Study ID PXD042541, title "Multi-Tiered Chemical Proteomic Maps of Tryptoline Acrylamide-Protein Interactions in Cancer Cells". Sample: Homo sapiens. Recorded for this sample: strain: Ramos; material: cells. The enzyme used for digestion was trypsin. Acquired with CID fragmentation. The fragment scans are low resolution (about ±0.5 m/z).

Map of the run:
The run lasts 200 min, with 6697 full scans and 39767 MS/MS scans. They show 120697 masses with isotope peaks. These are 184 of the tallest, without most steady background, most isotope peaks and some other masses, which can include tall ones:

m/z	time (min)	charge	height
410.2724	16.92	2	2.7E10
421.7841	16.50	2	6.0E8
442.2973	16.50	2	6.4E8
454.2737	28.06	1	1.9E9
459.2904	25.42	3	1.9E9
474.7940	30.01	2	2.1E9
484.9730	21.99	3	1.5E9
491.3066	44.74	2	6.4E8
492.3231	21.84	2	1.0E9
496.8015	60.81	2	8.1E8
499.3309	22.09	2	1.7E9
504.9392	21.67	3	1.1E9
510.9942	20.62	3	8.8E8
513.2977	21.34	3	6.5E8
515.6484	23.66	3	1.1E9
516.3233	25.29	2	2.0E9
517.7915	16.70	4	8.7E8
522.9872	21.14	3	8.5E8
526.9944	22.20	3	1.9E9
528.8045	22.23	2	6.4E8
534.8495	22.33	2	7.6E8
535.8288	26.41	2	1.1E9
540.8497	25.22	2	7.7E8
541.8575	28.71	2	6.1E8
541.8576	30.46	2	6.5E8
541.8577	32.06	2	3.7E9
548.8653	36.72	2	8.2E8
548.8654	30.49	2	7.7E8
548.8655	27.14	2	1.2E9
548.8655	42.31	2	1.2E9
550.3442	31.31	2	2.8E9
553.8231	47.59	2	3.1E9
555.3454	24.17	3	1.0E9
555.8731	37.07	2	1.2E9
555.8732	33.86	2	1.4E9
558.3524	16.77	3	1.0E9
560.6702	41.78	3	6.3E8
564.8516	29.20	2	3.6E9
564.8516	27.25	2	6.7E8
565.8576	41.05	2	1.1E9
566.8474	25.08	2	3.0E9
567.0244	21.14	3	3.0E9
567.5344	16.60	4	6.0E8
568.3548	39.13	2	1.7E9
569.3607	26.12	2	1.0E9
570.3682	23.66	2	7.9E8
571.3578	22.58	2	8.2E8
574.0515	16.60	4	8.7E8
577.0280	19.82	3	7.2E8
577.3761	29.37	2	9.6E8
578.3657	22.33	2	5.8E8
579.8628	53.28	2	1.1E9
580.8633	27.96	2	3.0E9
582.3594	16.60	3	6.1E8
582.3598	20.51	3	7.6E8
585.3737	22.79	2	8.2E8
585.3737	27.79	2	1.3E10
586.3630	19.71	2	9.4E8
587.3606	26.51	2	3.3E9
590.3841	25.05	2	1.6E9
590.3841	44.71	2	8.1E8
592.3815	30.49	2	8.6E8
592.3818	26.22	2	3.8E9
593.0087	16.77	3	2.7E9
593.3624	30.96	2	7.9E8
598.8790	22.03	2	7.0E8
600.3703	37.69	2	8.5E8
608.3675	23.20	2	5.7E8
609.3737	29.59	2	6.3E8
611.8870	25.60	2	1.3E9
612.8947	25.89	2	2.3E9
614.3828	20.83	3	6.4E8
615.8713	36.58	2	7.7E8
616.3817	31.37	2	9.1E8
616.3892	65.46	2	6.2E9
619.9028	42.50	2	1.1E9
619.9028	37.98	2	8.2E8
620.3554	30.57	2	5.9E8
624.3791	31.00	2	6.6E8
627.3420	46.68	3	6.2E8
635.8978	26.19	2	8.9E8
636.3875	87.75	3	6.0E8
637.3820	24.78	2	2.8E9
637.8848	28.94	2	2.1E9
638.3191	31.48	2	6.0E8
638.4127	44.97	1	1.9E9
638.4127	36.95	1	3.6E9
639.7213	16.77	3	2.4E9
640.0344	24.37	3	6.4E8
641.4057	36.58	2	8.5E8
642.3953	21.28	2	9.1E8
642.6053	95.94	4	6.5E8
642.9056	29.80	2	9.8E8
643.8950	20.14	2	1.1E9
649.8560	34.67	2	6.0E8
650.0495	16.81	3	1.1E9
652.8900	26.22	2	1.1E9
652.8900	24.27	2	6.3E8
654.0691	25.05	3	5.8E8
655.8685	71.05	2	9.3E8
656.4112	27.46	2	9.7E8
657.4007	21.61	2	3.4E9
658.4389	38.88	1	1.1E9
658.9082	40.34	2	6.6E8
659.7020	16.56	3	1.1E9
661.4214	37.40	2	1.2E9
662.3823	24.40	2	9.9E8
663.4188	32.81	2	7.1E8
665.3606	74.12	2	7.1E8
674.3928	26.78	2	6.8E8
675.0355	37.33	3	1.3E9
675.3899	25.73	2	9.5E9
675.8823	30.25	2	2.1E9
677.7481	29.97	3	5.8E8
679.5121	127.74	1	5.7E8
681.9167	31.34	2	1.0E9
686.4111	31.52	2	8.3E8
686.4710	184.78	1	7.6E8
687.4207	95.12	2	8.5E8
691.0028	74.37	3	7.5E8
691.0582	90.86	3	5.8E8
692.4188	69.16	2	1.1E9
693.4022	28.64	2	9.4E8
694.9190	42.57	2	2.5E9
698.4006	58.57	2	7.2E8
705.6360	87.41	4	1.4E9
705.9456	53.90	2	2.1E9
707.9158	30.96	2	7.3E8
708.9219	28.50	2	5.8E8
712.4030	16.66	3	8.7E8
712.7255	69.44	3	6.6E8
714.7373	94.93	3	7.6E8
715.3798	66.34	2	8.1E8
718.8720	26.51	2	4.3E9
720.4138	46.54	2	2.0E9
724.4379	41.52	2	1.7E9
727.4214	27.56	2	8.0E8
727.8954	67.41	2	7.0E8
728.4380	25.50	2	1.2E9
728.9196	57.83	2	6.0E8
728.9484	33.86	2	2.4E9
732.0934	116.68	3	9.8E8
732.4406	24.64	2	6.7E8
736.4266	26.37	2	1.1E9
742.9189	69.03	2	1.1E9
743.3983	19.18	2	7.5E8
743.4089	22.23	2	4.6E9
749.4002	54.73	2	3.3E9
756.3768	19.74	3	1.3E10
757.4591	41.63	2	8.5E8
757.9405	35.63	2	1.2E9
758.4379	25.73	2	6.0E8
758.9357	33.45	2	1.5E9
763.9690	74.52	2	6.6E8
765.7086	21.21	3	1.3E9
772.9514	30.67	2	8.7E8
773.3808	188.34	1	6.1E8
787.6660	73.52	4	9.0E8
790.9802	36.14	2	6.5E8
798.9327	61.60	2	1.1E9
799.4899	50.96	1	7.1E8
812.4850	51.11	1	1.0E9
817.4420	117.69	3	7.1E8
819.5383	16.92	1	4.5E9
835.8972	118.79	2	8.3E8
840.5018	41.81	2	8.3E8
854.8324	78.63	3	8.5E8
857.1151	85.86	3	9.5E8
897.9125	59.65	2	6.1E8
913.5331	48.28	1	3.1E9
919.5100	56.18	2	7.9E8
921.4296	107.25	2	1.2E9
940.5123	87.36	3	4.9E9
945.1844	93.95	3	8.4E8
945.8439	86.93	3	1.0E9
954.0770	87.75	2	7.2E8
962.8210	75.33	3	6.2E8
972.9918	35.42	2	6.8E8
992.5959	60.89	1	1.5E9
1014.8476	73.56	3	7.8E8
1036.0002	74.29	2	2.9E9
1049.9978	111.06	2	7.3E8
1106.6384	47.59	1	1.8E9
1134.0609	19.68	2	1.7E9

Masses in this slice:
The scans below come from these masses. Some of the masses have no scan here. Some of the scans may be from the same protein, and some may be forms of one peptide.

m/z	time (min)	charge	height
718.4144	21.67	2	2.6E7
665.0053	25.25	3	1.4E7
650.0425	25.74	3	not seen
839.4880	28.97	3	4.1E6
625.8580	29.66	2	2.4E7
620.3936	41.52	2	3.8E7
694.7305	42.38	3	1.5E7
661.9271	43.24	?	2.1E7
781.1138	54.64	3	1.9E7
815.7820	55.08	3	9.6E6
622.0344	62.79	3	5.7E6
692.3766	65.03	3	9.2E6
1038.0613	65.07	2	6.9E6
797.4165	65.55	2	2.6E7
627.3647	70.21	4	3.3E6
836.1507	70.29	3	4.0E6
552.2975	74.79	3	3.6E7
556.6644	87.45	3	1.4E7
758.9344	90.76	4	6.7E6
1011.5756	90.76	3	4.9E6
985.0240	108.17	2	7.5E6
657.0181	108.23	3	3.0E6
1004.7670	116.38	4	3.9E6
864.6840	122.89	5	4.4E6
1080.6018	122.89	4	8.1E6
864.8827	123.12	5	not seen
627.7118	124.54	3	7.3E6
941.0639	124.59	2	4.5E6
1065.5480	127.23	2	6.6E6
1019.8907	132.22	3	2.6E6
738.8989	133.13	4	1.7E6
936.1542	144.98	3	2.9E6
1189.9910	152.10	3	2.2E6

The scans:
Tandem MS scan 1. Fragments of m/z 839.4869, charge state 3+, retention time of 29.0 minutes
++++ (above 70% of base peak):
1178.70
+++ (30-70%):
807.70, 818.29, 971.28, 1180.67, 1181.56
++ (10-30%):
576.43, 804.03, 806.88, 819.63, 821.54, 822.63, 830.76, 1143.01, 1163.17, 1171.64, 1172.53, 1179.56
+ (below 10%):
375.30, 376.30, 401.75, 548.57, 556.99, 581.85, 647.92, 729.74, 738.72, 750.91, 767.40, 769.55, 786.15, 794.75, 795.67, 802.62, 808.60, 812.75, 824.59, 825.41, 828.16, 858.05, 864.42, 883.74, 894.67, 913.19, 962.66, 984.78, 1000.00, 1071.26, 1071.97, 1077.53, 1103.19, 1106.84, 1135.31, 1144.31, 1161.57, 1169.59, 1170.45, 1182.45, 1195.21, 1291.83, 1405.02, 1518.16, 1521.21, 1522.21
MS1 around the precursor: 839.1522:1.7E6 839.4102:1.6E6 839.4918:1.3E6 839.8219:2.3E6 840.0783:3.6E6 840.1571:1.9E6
Top candidate: (+304.21)-AAEPGK(+304.21)LEQVRPQELSR, probability 0.98
From: Genetic suppressor element 1 (GSE1, Q14687)
Peak labels:
375.30 y3
556.99 y9^2
576.43 b3
581.85 b6^2
807.70 b10-18^2
971.28 y14^2
1071.26 y16^2
1071.97 b14^2
1171.64 b16^2
1405.02 b8

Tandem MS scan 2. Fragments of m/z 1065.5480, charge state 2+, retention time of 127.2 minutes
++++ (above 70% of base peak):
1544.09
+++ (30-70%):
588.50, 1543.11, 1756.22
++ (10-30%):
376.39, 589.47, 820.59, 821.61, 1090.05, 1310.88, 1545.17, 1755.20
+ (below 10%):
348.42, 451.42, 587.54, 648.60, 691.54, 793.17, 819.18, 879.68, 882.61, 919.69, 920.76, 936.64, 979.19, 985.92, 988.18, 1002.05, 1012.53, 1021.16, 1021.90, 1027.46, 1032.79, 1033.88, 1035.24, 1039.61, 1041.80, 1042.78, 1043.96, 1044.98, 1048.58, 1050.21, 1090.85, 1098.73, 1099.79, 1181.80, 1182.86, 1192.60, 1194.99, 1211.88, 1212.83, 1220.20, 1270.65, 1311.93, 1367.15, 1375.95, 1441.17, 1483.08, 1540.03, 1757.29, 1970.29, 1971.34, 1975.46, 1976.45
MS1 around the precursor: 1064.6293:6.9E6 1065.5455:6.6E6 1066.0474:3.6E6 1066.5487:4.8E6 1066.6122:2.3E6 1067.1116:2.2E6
Top candidate: (+304.21)-APDPAYIYDEFLQQR, probability 0.90
From: Genetic suppressor element 1 (GSE1, Q14687)
Peak labels:
348.42 a1
376.39 b1
588.50 b3
589.47 b3 isotope
691.54 y5
820.59 y6
821.61 y6 isotope
919.69 b6
920.76 b6 isotope
1032.79 b7
1098.73 y8
1099.79 y8 isotope
1211.88 y9
1212.83 y9 isotope
1310.88 b9
1311.93 b9 isotope
1543.11 y12
1755.20 y14

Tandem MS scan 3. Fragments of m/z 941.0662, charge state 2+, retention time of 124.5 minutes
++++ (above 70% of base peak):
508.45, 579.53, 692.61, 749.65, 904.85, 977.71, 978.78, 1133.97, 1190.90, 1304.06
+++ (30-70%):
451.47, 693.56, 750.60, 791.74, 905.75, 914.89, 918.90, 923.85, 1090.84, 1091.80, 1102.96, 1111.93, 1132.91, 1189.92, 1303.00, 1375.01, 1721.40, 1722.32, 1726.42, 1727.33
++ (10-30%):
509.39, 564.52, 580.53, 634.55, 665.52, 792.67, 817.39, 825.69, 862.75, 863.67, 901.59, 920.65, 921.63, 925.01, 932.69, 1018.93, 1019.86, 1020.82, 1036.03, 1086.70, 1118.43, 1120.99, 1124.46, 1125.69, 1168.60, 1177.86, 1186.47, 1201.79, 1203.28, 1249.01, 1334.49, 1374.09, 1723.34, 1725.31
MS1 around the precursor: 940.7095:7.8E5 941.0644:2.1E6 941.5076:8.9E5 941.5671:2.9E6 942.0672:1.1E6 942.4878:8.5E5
Top candidate: (+304.21)-SLEDLDLVIAGK(+304.21), probability 0.99
From: AT-rich interactive domain-containing protein 5B (ARID5B, Q14865)
Peak labels:
451.47 y1
508.45 y2
509.39 y2 isotope
579.53 y3
580.53 y3 isotope
634.55 b3
692.61 y4
693.56 y4 isotope
749.65 b4
750.60 b4 isotope
791.74 y5
792.67 y5 isotope
862.75 b5
863.67 b5 isotope
904.85 y6
977.71 b6
1090.84 b7
1132.91 y8
1189.92 b8
1303.00 b9
1374.09 b10

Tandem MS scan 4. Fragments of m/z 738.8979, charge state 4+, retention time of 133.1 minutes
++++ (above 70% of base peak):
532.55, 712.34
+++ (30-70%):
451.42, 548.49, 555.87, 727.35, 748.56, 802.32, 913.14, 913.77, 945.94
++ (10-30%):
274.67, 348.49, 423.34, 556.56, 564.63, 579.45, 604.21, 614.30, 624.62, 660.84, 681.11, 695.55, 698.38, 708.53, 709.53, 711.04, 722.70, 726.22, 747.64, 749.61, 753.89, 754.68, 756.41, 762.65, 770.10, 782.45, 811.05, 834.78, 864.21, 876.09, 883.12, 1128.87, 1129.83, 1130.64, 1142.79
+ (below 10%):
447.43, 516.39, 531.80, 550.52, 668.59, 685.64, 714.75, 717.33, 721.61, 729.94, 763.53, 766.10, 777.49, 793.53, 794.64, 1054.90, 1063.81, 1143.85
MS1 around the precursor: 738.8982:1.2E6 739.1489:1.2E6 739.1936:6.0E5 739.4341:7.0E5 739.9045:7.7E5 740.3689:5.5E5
Top candidate: (+304.21)-VQTDPPSVPIC(+57.02)DLYPN(+0.98)GVFPK(+304.21), probability 0.55; or anything else, probability 0.45
From: Methionine aminopeptidase 2 (METAP2, P50579), if the peptide is right
Peak labels:
348.49 y3^2
451.42 y1
532.55 b2 or y7^2
548.49 y2
695.55 y3
748.56 b4
749.61 b4 isotope
777.49 y4-17
794.64 y4
864.21 b13^2
913.14 y13^2
945.94 b14^2
1054.90 y16^2
1063.81 y7
1128.87 b8

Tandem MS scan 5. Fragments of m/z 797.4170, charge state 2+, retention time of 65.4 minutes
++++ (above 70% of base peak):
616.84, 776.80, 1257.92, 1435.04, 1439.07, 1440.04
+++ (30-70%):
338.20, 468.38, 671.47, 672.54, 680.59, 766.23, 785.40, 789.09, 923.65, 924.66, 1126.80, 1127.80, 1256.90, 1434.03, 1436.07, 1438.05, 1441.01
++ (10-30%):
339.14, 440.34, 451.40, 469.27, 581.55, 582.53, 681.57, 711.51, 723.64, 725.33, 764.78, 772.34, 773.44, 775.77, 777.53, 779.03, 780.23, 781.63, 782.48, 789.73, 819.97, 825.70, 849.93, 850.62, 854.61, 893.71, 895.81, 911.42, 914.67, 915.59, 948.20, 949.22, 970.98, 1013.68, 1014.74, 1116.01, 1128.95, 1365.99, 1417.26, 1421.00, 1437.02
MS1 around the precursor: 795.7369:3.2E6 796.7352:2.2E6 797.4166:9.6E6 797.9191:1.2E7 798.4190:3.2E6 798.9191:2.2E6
Top candidate: (+304.21)-YLVNEGFEYR, probability 0.98
From: Protein HIRA (HIRA, P54198)
Peak labels:
338.20 y2
440.34 a1
468.38 b1
469.27 b1 isotope
581.55 b2
671.47 y5
680.59 b3
681.57 b3 isotope
777.53 b4-17
914.67 y7
923.65 b5
1013.68 y8
1126.80 y9
1127.80 b7
1128.95 b7 isotope
1256.90 b8

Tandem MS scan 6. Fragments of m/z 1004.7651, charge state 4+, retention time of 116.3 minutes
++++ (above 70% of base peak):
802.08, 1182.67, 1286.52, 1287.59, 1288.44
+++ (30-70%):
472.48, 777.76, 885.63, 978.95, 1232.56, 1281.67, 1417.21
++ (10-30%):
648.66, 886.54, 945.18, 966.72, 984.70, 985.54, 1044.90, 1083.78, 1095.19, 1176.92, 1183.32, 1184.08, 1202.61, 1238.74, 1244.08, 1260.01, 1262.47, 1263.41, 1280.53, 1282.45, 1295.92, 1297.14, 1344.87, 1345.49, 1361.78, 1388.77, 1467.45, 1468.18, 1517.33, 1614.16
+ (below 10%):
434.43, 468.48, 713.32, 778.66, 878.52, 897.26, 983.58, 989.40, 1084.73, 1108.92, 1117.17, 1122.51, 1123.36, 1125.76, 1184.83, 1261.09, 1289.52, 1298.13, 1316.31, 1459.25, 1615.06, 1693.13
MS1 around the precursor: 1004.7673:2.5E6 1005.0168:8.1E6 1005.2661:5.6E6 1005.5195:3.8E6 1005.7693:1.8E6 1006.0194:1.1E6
Top candidate: (+304.21)-YSNSEVVTGSGLDSQK(+304.21)SDEEYRELFDLALR, probability 0.99
From: Cytoplasmic FMR1-interacting protein 2 (CYFIP2, Q96F07)
Peak labels:
468.48 b1
472.48 y4
648.66 y10^2
713.32 y11^2
777.76 y12^2
802.08 y17^3
878.52 y14^2
885.63 b5
886.54 b5 isotope
897.26 y20^3
945.18 y22^3
966.72 b6-18
978.95 y23^3
984.70 b6
985.54 b6 isotope
1044.90 y25^3
1083.78 b7
1084.73 b7 isotope
1122.51 b16-18^2
1182.67 b26^3
1184.83 b8
1202.61 y17^2
1232.56 b18^2
1244.08 b28^3
1260.01 y18^2
1281.67 b29^3
1295.92 y10
1297.14 b19^2
1316.31 y19^2
1344.87 y20^2
1417.21 y22^2
1467.45 y23^2
1614.16 b13
1615.06 b13 isotope

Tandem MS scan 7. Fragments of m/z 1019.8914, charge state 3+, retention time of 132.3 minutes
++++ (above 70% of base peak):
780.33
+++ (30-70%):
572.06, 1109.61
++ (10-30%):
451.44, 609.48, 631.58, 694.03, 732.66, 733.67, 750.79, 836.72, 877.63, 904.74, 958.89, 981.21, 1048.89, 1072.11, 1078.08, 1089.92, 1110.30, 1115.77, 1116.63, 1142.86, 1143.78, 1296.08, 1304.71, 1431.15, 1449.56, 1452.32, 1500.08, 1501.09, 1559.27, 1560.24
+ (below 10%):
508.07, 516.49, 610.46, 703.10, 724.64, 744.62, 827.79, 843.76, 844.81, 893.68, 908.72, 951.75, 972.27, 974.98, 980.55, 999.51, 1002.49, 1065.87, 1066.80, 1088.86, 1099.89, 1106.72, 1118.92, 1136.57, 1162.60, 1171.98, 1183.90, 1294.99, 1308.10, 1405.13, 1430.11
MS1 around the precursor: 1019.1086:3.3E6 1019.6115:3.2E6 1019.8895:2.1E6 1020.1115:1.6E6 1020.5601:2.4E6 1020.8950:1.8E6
Top candidate: (+304.21)-EGGSLEHQPFLPGPGPFLAELEK(+304.21), probability 0.99
From: Genetic suppressor element 1 (GSE1, Q14687)
Peak labels:
451.44 y1
508.07 b7^2
572.06 b8^2
703.10 y10^2
750.79 b11^2
780.33 y12^2
827.79 b13^2 or y13-18^2
836.72 y13^2
877.63 b6
893.68 y5
904.74 b15^2
958.89 y15^2
1109.61 b19-18^2
1118.92 b19^2
1142.86 b8
1143.78 b8 isotope
1308.10 y9
1405.13 y10
1500.08 b11
1501.09 b11 isotope
1559.27 y12
1560.24 y12 isotope

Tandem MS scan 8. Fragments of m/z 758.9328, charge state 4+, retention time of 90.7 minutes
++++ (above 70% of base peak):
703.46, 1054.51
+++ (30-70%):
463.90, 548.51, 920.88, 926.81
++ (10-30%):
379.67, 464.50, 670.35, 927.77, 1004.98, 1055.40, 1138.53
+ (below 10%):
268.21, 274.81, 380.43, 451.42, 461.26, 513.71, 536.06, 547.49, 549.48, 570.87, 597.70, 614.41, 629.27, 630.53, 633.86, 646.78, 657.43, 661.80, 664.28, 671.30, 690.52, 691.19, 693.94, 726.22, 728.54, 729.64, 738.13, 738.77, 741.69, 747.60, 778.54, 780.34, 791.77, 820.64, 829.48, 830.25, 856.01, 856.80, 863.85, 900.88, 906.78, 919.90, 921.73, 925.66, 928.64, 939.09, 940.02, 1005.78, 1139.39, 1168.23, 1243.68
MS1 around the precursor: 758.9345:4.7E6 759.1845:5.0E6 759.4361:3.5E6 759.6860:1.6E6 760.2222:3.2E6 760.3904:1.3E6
Top candidate: (+304.21)-RSPEAPQPVIAMEEPAVPAPLPK(+304.21), probability 0.99
From: Hematopoietic lineage cell-specific protein (HCLS1, P14317)
Peak labels:
451.42 y1
463.90 y6^2
536.06 b7^2
548.51 y2 or b2
597.70 y9^2
690.52 b10^2
726.22 b11^2
791.77 b12^2
829.48 y5
856.01 b13^2
920.88 b14^2
925.66 b6-17
926.81 y6
927.77 y6 isotope
1004.98 b16^2
1054.51 b17^2
1138.53 b19^2

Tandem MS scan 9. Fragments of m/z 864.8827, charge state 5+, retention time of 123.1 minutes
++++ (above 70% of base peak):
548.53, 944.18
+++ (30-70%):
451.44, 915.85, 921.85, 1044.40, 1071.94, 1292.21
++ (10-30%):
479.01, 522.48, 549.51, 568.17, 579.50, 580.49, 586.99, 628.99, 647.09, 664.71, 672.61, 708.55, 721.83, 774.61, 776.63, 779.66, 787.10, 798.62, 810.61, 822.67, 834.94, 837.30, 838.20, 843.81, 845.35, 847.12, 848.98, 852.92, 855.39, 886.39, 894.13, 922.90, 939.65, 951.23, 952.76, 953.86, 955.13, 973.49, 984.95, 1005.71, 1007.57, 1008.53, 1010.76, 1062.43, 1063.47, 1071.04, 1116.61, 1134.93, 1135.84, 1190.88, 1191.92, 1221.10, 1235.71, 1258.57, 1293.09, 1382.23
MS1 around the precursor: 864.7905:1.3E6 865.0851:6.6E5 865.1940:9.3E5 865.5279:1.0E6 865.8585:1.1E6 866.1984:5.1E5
Top candidate: (+304.21)-DSPAVSLSEPATQQASLDVEK(+304.21)PVGVAASLSDIPK(+304.21) isolated at M+1, probability 0.75; or anything else, probability 0.25
From: Genetic suppressor element 1 (GSE1, Q14687), if the peptide is right
Peak labels:
451.44 y1
548.53 y2
549.51 y2 isotope
568.17 y8^2
774.61 b5
776.63 y4
779.66 y13^2
1044.40 y25^3
1134.93 y8
1135.84 y8 isotope
1190.88 b9
1191.92 b9 isotope
1382.23 b21^2

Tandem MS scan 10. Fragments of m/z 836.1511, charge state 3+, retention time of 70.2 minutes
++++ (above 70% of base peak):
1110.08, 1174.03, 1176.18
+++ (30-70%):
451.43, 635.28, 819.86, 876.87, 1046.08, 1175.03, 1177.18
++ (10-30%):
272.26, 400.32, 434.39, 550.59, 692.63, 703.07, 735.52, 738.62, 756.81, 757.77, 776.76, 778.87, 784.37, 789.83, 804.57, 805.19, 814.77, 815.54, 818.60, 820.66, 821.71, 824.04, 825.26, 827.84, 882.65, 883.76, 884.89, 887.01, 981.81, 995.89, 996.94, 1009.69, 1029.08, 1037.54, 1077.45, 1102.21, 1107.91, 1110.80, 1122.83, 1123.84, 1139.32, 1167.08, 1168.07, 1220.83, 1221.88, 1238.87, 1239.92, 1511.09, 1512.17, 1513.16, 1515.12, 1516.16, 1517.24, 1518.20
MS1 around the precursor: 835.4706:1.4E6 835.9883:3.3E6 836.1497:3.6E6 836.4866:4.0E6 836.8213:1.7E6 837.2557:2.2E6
Top candidate: (+304.21)-EVSDFIQDSGQIK(+304.21)K(+304.21), probability 0.99
From: Sperm-associated antigen 7 (SPAG7, O75391)
Peak labels:
434.39 b1
451.43 y1
635.28 y6^2
692.63 y7^2
735.52 b4
756.81 y8^2
882.65 b5
883.76 y2
884.89 y2 isotope
887.01 y10^2
996.94 y3
1037.54 y13^2
1238.87 b8
1239.92 b8 isotope
1512.17 y8
1513.16 y8 isotope

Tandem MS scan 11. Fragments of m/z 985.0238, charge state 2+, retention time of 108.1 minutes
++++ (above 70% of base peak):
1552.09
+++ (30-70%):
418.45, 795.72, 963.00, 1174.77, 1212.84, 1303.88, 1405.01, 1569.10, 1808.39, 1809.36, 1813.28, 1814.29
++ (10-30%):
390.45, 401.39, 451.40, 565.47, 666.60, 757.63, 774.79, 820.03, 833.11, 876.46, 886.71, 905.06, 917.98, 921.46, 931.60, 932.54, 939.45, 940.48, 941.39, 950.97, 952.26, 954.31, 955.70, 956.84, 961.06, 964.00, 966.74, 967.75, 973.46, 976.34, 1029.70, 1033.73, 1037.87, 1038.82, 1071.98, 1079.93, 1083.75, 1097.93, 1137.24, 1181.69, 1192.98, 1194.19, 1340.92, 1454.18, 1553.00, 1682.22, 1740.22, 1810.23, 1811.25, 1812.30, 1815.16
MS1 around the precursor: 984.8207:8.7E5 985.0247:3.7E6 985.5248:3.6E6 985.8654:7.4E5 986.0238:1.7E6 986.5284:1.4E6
Top candidate: (+304.21)-LFTEC(+57.02)QEQLDILR, probability 0.99
From: Protein HIRA (HIRA, P54198)
Peak labels:
390.45 a1
401.39 y3
418.45 b1
565.47 b2
666.60 b3
757.63 y6
795.72 b4
886.71 y7
955.70 b5
956.84 b5 isotope
976.34 precursor-18^2
1083.75 b6
1174.77 y9
1212.84 b7
1303.88 y10
1340.92 b8
1405.01 y11
1454.18 b9
1552.09 y12
1553.00 y12 isotope
1569.10 b10
1682.22 b11

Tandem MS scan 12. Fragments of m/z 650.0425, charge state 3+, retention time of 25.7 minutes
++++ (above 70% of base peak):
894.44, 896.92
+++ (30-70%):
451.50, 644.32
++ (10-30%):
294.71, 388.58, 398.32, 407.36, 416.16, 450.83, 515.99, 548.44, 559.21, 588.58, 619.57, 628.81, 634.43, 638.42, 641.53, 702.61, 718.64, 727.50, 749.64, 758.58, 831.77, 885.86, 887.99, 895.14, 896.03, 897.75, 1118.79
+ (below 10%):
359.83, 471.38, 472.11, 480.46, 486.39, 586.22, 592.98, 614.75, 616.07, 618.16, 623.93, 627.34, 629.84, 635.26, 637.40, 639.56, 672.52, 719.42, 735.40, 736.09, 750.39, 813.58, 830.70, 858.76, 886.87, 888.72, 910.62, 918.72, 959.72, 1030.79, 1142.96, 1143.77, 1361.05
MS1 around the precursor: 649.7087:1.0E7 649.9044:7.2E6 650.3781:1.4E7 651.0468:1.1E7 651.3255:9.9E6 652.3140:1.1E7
Top candidate: (+304.21)-GSVAVLSAEQNHK(+304.21), probability 0.99
From: Genetic suppressor element 1 (GSE1, Q14687)
Peak labels:
451.50 y1
480.46 y5^2
486.39 b8-18^2
515.99 y6^2
548.44 b3
588.58 y2
616.07 y8^2
619.57 b4
623.93 b10^2
644.32 precursor-18^3
702.61 y3
718.64 b5
749.64 b12^2
813.58 y4-17
830.70 y4
831.77 b6
918.72 b7
959.72 y5
1030.79 y6
1118.79 b9
1361.05 b11

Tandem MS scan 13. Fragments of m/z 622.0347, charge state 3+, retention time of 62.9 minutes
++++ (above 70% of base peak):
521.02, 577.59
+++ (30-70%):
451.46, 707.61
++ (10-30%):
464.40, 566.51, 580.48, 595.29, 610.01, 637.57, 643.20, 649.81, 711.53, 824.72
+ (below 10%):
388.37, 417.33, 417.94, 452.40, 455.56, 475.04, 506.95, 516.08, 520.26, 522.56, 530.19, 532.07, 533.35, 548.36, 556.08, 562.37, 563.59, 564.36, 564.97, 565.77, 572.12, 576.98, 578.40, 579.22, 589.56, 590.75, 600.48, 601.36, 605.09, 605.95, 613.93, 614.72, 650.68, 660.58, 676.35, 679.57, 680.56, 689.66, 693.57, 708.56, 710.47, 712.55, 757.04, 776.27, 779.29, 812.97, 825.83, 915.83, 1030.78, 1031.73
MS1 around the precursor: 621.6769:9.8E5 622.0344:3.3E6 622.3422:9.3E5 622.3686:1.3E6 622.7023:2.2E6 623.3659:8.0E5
Top candidate: (+304.21)-IHAETALLMEK(+304.21), probability 0.98
From: Ubiquitin carboxyl-terminal hydrolase 8 (USP8, P40818)
Peak labels:
451.46 y1
452.40 y1 isotope
455.56 b6-18^2
464.40 b6^2
521.02 b7^2
577.59 b8^2
580.48 y2
643.20 b9^2
707.61 b10^2
711.53 y3
712.55 y3 isotope
824.72 y4
825.83 y4 isotope

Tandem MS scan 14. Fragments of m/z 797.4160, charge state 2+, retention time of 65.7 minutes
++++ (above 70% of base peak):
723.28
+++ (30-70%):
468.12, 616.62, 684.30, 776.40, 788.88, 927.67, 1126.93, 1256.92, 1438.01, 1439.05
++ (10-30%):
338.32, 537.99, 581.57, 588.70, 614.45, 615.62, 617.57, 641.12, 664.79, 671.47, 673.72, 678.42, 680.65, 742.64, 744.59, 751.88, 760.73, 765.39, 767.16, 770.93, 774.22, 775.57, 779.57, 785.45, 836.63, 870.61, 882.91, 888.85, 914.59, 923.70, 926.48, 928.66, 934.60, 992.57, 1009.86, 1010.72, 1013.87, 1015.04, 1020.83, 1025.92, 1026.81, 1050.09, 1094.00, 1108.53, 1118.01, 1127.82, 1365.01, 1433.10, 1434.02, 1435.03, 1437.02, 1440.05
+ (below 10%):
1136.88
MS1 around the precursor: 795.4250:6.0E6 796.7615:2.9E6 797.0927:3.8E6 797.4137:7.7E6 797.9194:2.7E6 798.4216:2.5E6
Same precursor as scan 5 and at about the same time. Shared peaks include that scan's b3, b5, b8, y2, y5, y7, y8 and y9.
Top candidate: (+304.21)-YLVNEGFEYR, probability 0.99
From: Protein HIRA (HIRA, P54198)
Peak labels:
338.32 y2
581.57 b2
614.45 y4
671.47 y5
680.65 b3
788.88 precursor-18^2
914.59 y7
923.70 b5
1013.87 y8
1126.93 y9
1256.92 b8

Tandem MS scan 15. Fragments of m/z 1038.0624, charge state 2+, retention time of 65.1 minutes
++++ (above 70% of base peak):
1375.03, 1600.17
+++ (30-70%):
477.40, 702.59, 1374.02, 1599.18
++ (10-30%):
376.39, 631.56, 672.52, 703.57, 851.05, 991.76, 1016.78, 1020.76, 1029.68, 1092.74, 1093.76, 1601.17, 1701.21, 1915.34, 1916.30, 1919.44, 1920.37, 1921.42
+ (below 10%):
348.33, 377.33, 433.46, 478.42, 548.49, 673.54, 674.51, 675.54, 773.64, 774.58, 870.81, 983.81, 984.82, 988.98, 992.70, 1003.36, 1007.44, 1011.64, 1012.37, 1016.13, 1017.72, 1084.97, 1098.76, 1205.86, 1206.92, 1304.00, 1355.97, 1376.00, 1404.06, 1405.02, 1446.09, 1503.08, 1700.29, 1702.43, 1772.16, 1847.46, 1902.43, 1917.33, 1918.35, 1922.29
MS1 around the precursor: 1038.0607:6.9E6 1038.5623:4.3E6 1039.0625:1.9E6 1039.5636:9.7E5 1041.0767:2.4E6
Top candidate: (+304.21)-ATPGAPALTSMTPTAVER, probability 0.99
From: Protein HIRA (HIRA, P54198)
Peak labels:
348.33 a1
376.39 b1
377.33 b1 isotope
477.40 b2
478.42 b2 isotope
631.56 b4
672.52 y6
673.54 y6 isotope
674.51 a5
702.59 b5
703.57 b5 isotope
773.64 y7
774.58 y7 isotope
870.81 b7
983.81 b8
991.76 y9
1084.97 b9
1092.74 y10
1205.86 y11
1355.97 y13-18
1374.02 y13
1404.06 b12
1599.18 y16
1772.16 b16

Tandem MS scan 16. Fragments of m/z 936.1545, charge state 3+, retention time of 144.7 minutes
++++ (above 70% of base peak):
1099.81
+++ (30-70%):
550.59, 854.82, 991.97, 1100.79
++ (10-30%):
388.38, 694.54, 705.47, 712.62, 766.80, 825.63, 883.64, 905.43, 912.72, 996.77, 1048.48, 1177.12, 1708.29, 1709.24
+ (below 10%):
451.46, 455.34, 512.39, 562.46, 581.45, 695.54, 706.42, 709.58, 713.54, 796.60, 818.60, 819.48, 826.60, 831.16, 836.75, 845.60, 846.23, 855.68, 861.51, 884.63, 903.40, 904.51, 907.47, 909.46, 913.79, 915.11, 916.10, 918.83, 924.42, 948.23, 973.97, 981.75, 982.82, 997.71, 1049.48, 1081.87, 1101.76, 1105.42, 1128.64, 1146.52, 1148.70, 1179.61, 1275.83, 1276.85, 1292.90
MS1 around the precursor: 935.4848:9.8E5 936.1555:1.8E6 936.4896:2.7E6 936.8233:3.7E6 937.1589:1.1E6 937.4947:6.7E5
Top candidate: (+42.01)-ADLLGSILSSM(+15.99)EK(+304.21)PPSLGDQETR, probability 0.99
From: Sperm-associated antigen 7 (SPAG7, O75391)
Peak labels:
388.38 y3-17
455.34 b4
512.39 b5
550.59 y10^2
581.45 b6-18
694.54 b7-18
695.54 b7-18 isotope
705.47 y6
706.42 y6 isotope
712.62 b7
713.54 b7 isotope
766.80 y11^2
818.60 y7
825.63 b8
826.60 b8 isotope
831.16 y12^2
845.60 b13-18^2
854.82 b13^2
903.40 b14^2
912.72 b9
948.23 y14^2
981.75 b10-18
991.97 y15^2
1048.48 y16^2
1099.81 y10
1100.79 y10 isotope
1275.83 b12
1708.29 b13
1709.24 b13 isotope

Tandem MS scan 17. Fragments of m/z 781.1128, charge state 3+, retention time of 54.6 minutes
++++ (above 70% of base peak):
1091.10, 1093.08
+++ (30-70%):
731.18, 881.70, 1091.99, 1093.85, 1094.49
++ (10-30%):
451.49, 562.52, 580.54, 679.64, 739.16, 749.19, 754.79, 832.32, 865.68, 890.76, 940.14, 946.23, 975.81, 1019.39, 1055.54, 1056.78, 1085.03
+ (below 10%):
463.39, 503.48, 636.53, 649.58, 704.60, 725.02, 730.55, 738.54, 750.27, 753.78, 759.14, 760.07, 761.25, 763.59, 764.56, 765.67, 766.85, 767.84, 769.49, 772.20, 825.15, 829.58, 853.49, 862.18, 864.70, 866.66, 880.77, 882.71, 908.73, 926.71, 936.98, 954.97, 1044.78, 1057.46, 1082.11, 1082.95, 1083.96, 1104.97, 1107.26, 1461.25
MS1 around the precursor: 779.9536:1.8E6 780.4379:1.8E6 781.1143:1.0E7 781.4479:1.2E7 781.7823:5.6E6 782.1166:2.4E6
Top candidate: (+304.21)-SAVGFDYK(+304.21)GEVEK(+304.21), probability 0.99
From: Hematopoietic lineage cell-specific protein (HCLS1, P14317)
Peak labels:
451.49 y1
463.39 b2
562.52 b3
580.54 y2
649.58 y6^2
679.64 y3
731.18 y7^2
739.16 b8^2
832.32 b10^2
862.18 y9^2
865.68 y5
866.66 y5 isotope
881.70 b11^2 or b6
890.76 y10^2
940.14 y11^2
946.23 b12^2
975.81 y12^2
1044.78 b7

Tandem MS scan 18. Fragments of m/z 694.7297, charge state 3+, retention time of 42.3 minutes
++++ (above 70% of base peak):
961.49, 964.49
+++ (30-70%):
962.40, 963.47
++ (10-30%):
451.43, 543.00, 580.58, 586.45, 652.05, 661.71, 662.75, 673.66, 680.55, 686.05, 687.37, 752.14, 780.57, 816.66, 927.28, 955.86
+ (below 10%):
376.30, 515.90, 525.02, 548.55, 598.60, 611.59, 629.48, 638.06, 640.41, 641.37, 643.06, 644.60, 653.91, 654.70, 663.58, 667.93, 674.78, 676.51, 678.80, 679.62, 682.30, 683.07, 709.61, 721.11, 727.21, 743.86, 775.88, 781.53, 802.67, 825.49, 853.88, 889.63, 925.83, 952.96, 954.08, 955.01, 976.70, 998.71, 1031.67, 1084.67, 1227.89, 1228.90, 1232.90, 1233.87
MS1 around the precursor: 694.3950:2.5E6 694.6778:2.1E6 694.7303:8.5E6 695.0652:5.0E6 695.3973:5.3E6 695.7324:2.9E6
Top candidate: (+304.21)-AK(+304.21)FESMAEEK(+304.21), probability 0.99
From: Hematopoietic lineage cell-specific protein (HCLS1, P14317)
Peak labels:
376.30 b1
451.43 y1
543.00 b4^2
580.58 y2
586.45 b5^2
638.06 y8^2
652.05 b6^2
678.80 b7-18^2
687.37 b7^2
709.61 y3
752.14 b8^2
780.57 y4
781.53 y4 isotope
816.66 b9^2
955.86 b3
998.71 y6
1084.67 b4

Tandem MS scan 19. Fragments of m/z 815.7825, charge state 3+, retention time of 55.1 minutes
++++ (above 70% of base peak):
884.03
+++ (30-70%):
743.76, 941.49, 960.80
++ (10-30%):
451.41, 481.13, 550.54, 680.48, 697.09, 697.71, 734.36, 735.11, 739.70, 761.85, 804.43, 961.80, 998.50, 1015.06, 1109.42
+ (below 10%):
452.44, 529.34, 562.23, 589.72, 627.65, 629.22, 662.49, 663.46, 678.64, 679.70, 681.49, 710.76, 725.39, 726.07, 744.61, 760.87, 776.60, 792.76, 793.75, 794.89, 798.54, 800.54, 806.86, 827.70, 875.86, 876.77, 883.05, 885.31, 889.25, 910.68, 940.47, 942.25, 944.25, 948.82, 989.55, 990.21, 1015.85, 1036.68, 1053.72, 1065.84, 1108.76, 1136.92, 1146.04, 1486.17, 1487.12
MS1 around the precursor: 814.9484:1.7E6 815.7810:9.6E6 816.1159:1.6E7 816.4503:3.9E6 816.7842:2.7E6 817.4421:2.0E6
Top candidate: TQSTFDPFEK(+304.21)PANQVK(+304.21), probability 0.99
From: Cyclin-dependent kinase 14 (CDK14, O94921)
Peak labels:
451.41 y1
452.44 y1 isotope
481.13 y6^2
550.54 y2
589.72 y10^3
662.49 b6-18
678.64 y3
679.70 y3 isotope
680.48 b6
681.49 b6 isotope
697.09 y7^2
739.70 y14^3
743.76 b10^2
761.85 y8^2
827.70 b12^2
941.49 y11^2
948.82 b14^2
960.80 y6
961.80 y6 isotope
998.50 b15^2
1015.06 y12^2
1053.72 b9
1108.76 y14^2

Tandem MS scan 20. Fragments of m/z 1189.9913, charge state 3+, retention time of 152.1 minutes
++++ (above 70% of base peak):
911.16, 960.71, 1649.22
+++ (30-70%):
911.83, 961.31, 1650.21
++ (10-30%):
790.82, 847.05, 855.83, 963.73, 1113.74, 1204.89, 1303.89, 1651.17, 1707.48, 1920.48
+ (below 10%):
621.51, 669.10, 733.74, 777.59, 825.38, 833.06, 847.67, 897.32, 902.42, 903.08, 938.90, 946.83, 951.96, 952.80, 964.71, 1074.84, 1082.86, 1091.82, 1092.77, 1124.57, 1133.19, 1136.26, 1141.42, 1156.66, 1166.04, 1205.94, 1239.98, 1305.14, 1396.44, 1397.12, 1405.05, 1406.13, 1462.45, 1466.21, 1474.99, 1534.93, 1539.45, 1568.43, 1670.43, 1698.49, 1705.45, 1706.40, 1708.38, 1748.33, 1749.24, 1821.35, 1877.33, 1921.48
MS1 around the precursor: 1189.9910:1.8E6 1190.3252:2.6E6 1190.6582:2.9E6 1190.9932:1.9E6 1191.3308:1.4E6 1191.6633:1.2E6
Top candidate: (+304.21)-ELVK(+304.21)EEENLQVPFTVLQGEGVEFLGR, probability 0.99
From: Phosphatidylinositol-3,5-bisphosphate 3-phosphatase MTMR4 (MTMR4, Q9NYA4)
Peak labels:
621.51 y5
669.10 b6^2
733.74 b7^2
777.59 y7
790.82 b8^2
825.38 y15^2
847.05 b9^2
911.16 b10^2
938.90 y17^2
960.71 b11^2
963.73 y9
964.71 y9 isotope
1082.86 b13^2
1091.82 y10
1092.77 y10 isotope
1204.89 y11
1205.94 y11 isotope
1303.89 y12
1396.44 b19^2
1405.05 y13
1406.13 y13 isotope
1649.22 y15
1650.21 y15 isotope
1748.33 y16
1749.24 y16 isotope
1821.35 b10
1920.48 b11
1921.48 b11 isotope

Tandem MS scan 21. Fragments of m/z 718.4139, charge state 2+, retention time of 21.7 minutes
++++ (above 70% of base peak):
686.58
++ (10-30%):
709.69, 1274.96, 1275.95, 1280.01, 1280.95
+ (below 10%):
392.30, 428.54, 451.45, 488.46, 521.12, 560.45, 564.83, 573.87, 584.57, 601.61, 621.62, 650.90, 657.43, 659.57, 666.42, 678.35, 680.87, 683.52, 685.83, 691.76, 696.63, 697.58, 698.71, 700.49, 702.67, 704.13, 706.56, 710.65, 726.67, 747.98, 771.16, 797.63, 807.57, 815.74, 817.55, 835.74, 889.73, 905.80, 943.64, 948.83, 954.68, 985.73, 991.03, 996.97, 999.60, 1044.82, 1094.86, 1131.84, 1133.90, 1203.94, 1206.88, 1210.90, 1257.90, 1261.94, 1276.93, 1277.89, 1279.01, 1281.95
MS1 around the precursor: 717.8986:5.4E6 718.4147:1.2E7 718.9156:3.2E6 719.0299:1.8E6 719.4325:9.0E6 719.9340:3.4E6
Top candidate: (+304.21)-STQTILGQQR, probability 0.99
From: Genetic suppressor element 1 (GSE1, Q14687)
Peak labels:
488.46 y4
601.61 y5
621.62 b3
696.63 y6-18
697.58 y6-17
698.71 y6-17 isotope
709.69 precursor-18^2
797.63 y7-18
815.74 y7
835.74 b5
948.83 b6
1044.82 y9
1133.90 b8
1261.94 b9

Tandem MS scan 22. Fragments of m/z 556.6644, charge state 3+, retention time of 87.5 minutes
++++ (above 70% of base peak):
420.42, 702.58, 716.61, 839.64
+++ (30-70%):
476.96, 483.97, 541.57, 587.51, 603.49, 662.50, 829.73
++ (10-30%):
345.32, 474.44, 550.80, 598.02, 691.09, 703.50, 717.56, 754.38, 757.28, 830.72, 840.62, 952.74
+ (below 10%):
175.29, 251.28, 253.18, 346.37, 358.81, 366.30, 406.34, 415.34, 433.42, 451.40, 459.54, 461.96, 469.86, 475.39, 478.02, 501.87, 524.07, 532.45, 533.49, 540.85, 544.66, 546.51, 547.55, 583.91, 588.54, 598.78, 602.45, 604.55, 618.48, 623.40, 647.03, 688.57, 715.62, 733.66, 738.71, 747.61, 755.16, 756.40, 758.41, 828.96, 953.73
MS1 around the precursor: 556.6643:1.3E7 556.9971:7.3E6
Top candidate: (+304.21)-AGLGILHDIEGIR, probability 0.99
From: tRNA N6-adenosine threonylcarbamoyltransferase, mitochondrial (OSGEPL1, Q9H4B0)
Peak labels:
175.29 y1
345.32 y3
420.42 y7^2
433.42 b2
474.44 y4
475.39 y4 isotope
476.96 y8^2
483.97 b7^2
533.49 y9^2
541.57 b8^2
546.51 b3
550.80 precursor-18^3
587.51 y5
588.54 y5 isotope
598.02 b9^2
603.49 b4
604.55 b4 isotope
618.48 y11^2
647.03 y12^2
662.50 b10^2
691.09 b11^2
702.58 y6
703.50 y6 isotope
716.61 b5
717.56 b5 isotope
747.61 b12^2
829.73 b6
830.72 b6 isotope
839.64 y7
840.62 y7 isotope
952.74 y8
953.73 y8 isotope

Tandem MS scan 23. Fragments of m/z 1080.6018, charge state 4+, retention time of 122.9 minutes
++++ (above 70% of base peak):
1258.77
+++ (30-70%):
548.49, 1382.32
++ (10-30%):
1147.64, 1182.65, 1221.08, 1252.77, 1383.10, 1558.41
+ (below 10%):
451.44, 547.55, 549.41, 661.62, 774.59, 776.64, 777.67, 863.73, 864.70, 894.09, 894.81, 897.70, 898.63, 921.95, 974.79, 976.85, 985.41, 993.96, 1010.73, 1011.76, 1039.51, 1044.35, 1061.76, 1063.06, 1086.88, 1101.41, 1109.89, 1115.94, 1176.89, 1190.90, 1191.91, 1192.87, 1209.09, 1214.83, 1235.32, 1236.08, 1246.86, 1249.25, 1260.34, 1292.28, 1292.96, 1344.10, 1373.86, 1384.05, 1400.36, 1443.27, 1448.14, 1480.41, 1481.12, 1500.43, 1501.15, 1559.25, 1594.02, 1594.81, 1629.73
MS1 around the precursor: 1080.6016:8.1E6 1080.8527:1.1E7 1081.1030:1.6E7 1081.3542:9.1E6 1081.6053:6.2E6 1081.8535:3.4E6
Top candidate: (+304.21)-DSPAVSLSEPATQQASLDVEK(+304.21)PVGVAASLSDIPK(+304.21), probability 0.90
From: Genetic suppressor element 1 (GSE1, Q14687)
Peak labels:
451.44 y1
548.49 y2
549.41 y2 isotope
661.62 y3
774.59 b5
776.64 y4
777.67 y4 isotope
863.73 y5
864.70 y5 isotope
974.79 b7
976.85 y6
1061.76 b8
1109.89 y16^2
1190.90 b9
1191.91 b9 isotope
1214.83 y18-18^2

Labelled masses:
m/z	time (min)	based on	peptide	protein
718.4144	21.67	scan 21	(+304.21)-STQTILGQQR	GSE1
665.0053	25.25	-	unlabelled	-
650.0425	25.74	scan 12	(+304.21)-GSVAVLSAEQNHK(+304.21)	GSE1
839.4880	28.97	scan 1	(+304.21)-AAEPGK(+304.21)LEQVRPQELSR	GSE1
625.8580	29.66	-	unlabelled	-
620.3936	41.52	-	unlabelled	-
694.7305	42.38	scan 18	(+304.21)-AK(+304.21)FESMAEEK(+304.21)	HCLS1
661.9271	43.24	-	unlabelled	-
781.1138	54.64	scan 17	(+304.21)-SAVGFDYK(+304.21)GEVEK(+304.21)	HCLS1
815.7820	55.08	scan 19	TQSTFDPFEK(+304.21)PANQVK(+304.21)	CDK14
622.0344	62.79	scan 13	(+304.21)-IHAETALLMEK(+304.21)	USP8
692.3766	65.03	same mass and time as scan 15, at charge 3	(+304.21)-ATPGAPALTSMTPTAVER	HIRA
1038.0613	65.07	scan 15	(+304.21)-ATPGAPALTSMTPTAVER	HIRA
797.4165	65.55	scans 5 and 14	(+304.21)-YLVNEGFEYR	HIRA
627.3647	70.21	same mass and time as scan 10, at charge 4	(+304.21)-EVSDFIQDSGQIK(+304.21)K(+304.21)	SPAG7
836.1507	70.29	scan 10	(+304.21)-EVSDFIQDSGQIK(+304.21)K(+304.21)	SPAG7
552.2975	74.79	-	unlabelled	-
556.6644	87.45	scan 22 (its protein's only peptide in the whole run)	(+304.21)-AGLGILHDIEGIR	OSGEPL1 (rests on one peptide)
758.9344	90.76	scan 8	(+304.21)-RSPEAPQPVIAMEEPAVPAPLPK(+304.21)	HCLS1
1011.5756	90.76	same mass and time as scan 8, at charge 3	(+304.21)-RSPEAPQPVIAMEEPAVPAPLPK(+304.21)	HCLS1
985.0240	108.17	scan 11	(+304.21)-LFTEC(+57.02)QEQLDILR	HIRA
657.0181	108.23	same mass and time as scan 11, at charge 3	(+304.21)-LFTEC(+57.02)QEQLDILR	HIRA
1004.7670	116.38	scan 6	(+304.21)-YSNSEVVTGSGLDSQK(+304.21)SDEEYRELFDLALR	CYFIP2
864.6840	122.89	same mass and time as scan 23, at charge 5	(+304.21)-DSPAVSLSEPATQQASLDVEK(+304.21)PVGVAASLSDIPK(+304.21)	GSE1
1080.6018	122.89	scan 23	(+304.21)-DSPAVSLSEPATQQASLDVEK(+304.21)PVGVAASLSDIPK(+304.21)	GSE1
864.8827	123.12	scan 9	(+304.21)-DSPAVSLSEPATQQASLDVEK(+304.21)PVGVAASLSDIPK(+304.21) isolated at M+1 (uncertain)	GSE1, if the peptide is right
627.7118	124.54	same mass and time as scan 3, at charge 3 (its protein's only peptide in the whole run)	(+304.21)-SLEDLDLVIAGK(+304.21)	ARID5B (rests on one peptide)
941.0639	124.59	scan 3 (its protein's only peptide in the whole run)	(+304.21)-SLEDLDLVIAGK(+304.21)	ARID5B (rests on one peptide)
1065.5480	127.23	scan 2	(+304.21)-APDPAYIYDEFLQQR	GSE1
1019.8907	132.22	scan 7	(+304.21)-EGGSLEHQPFLPGPGPFLAELEK(+304.21)	GSE1
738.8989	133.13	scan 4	(+304.21)-VQTDPPSVPIC(+57.02)DLYPN(+0.98)GVFPK(+304.21) (uncertain)	METAP2, if the peptide is right
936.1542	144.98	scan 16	(+42.01)-ADLLGSILSSM(+15.99)EK(+304.21)PPSLGDQETR	SPAG7
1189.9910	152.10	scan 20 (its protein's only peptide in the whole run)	(+304.21)-ELVK(+304.21)EEENLQVPFTVLQGEGVEFLGR	MTMR4 (rests on one peptide)

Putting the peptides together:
- Scans 1, 2, 7, 12, 21 and 23: 6 peptides of Genetic suppressor element 1 (GSE1, Q14687). These scans cover residues 658-690, 719-733, 912-962 and 1044-1056 of its 1217 residues. Scan 9 may belong here too.
- Scans 5, 11, 14 and 15: 3 peptides of Protein HIRA (HIRA, P54198). These scans cover residues 575-592, 945-954 and 1003-1015 of its 1017 residues.
- Scans 8, 17 and 18: 3 peptides of Hematopoietic lineage cell-specific protein (HCLS1, P14317). These scans cover residues 134-146, 240-249 and 274-296 of its 486 residues.
- Scans 10 and 16: 2 peptides of Sperm-associated antigen 7 (SPAG7, O75391). These scans cover residues 2-24 and 55-68 of its 227 residues.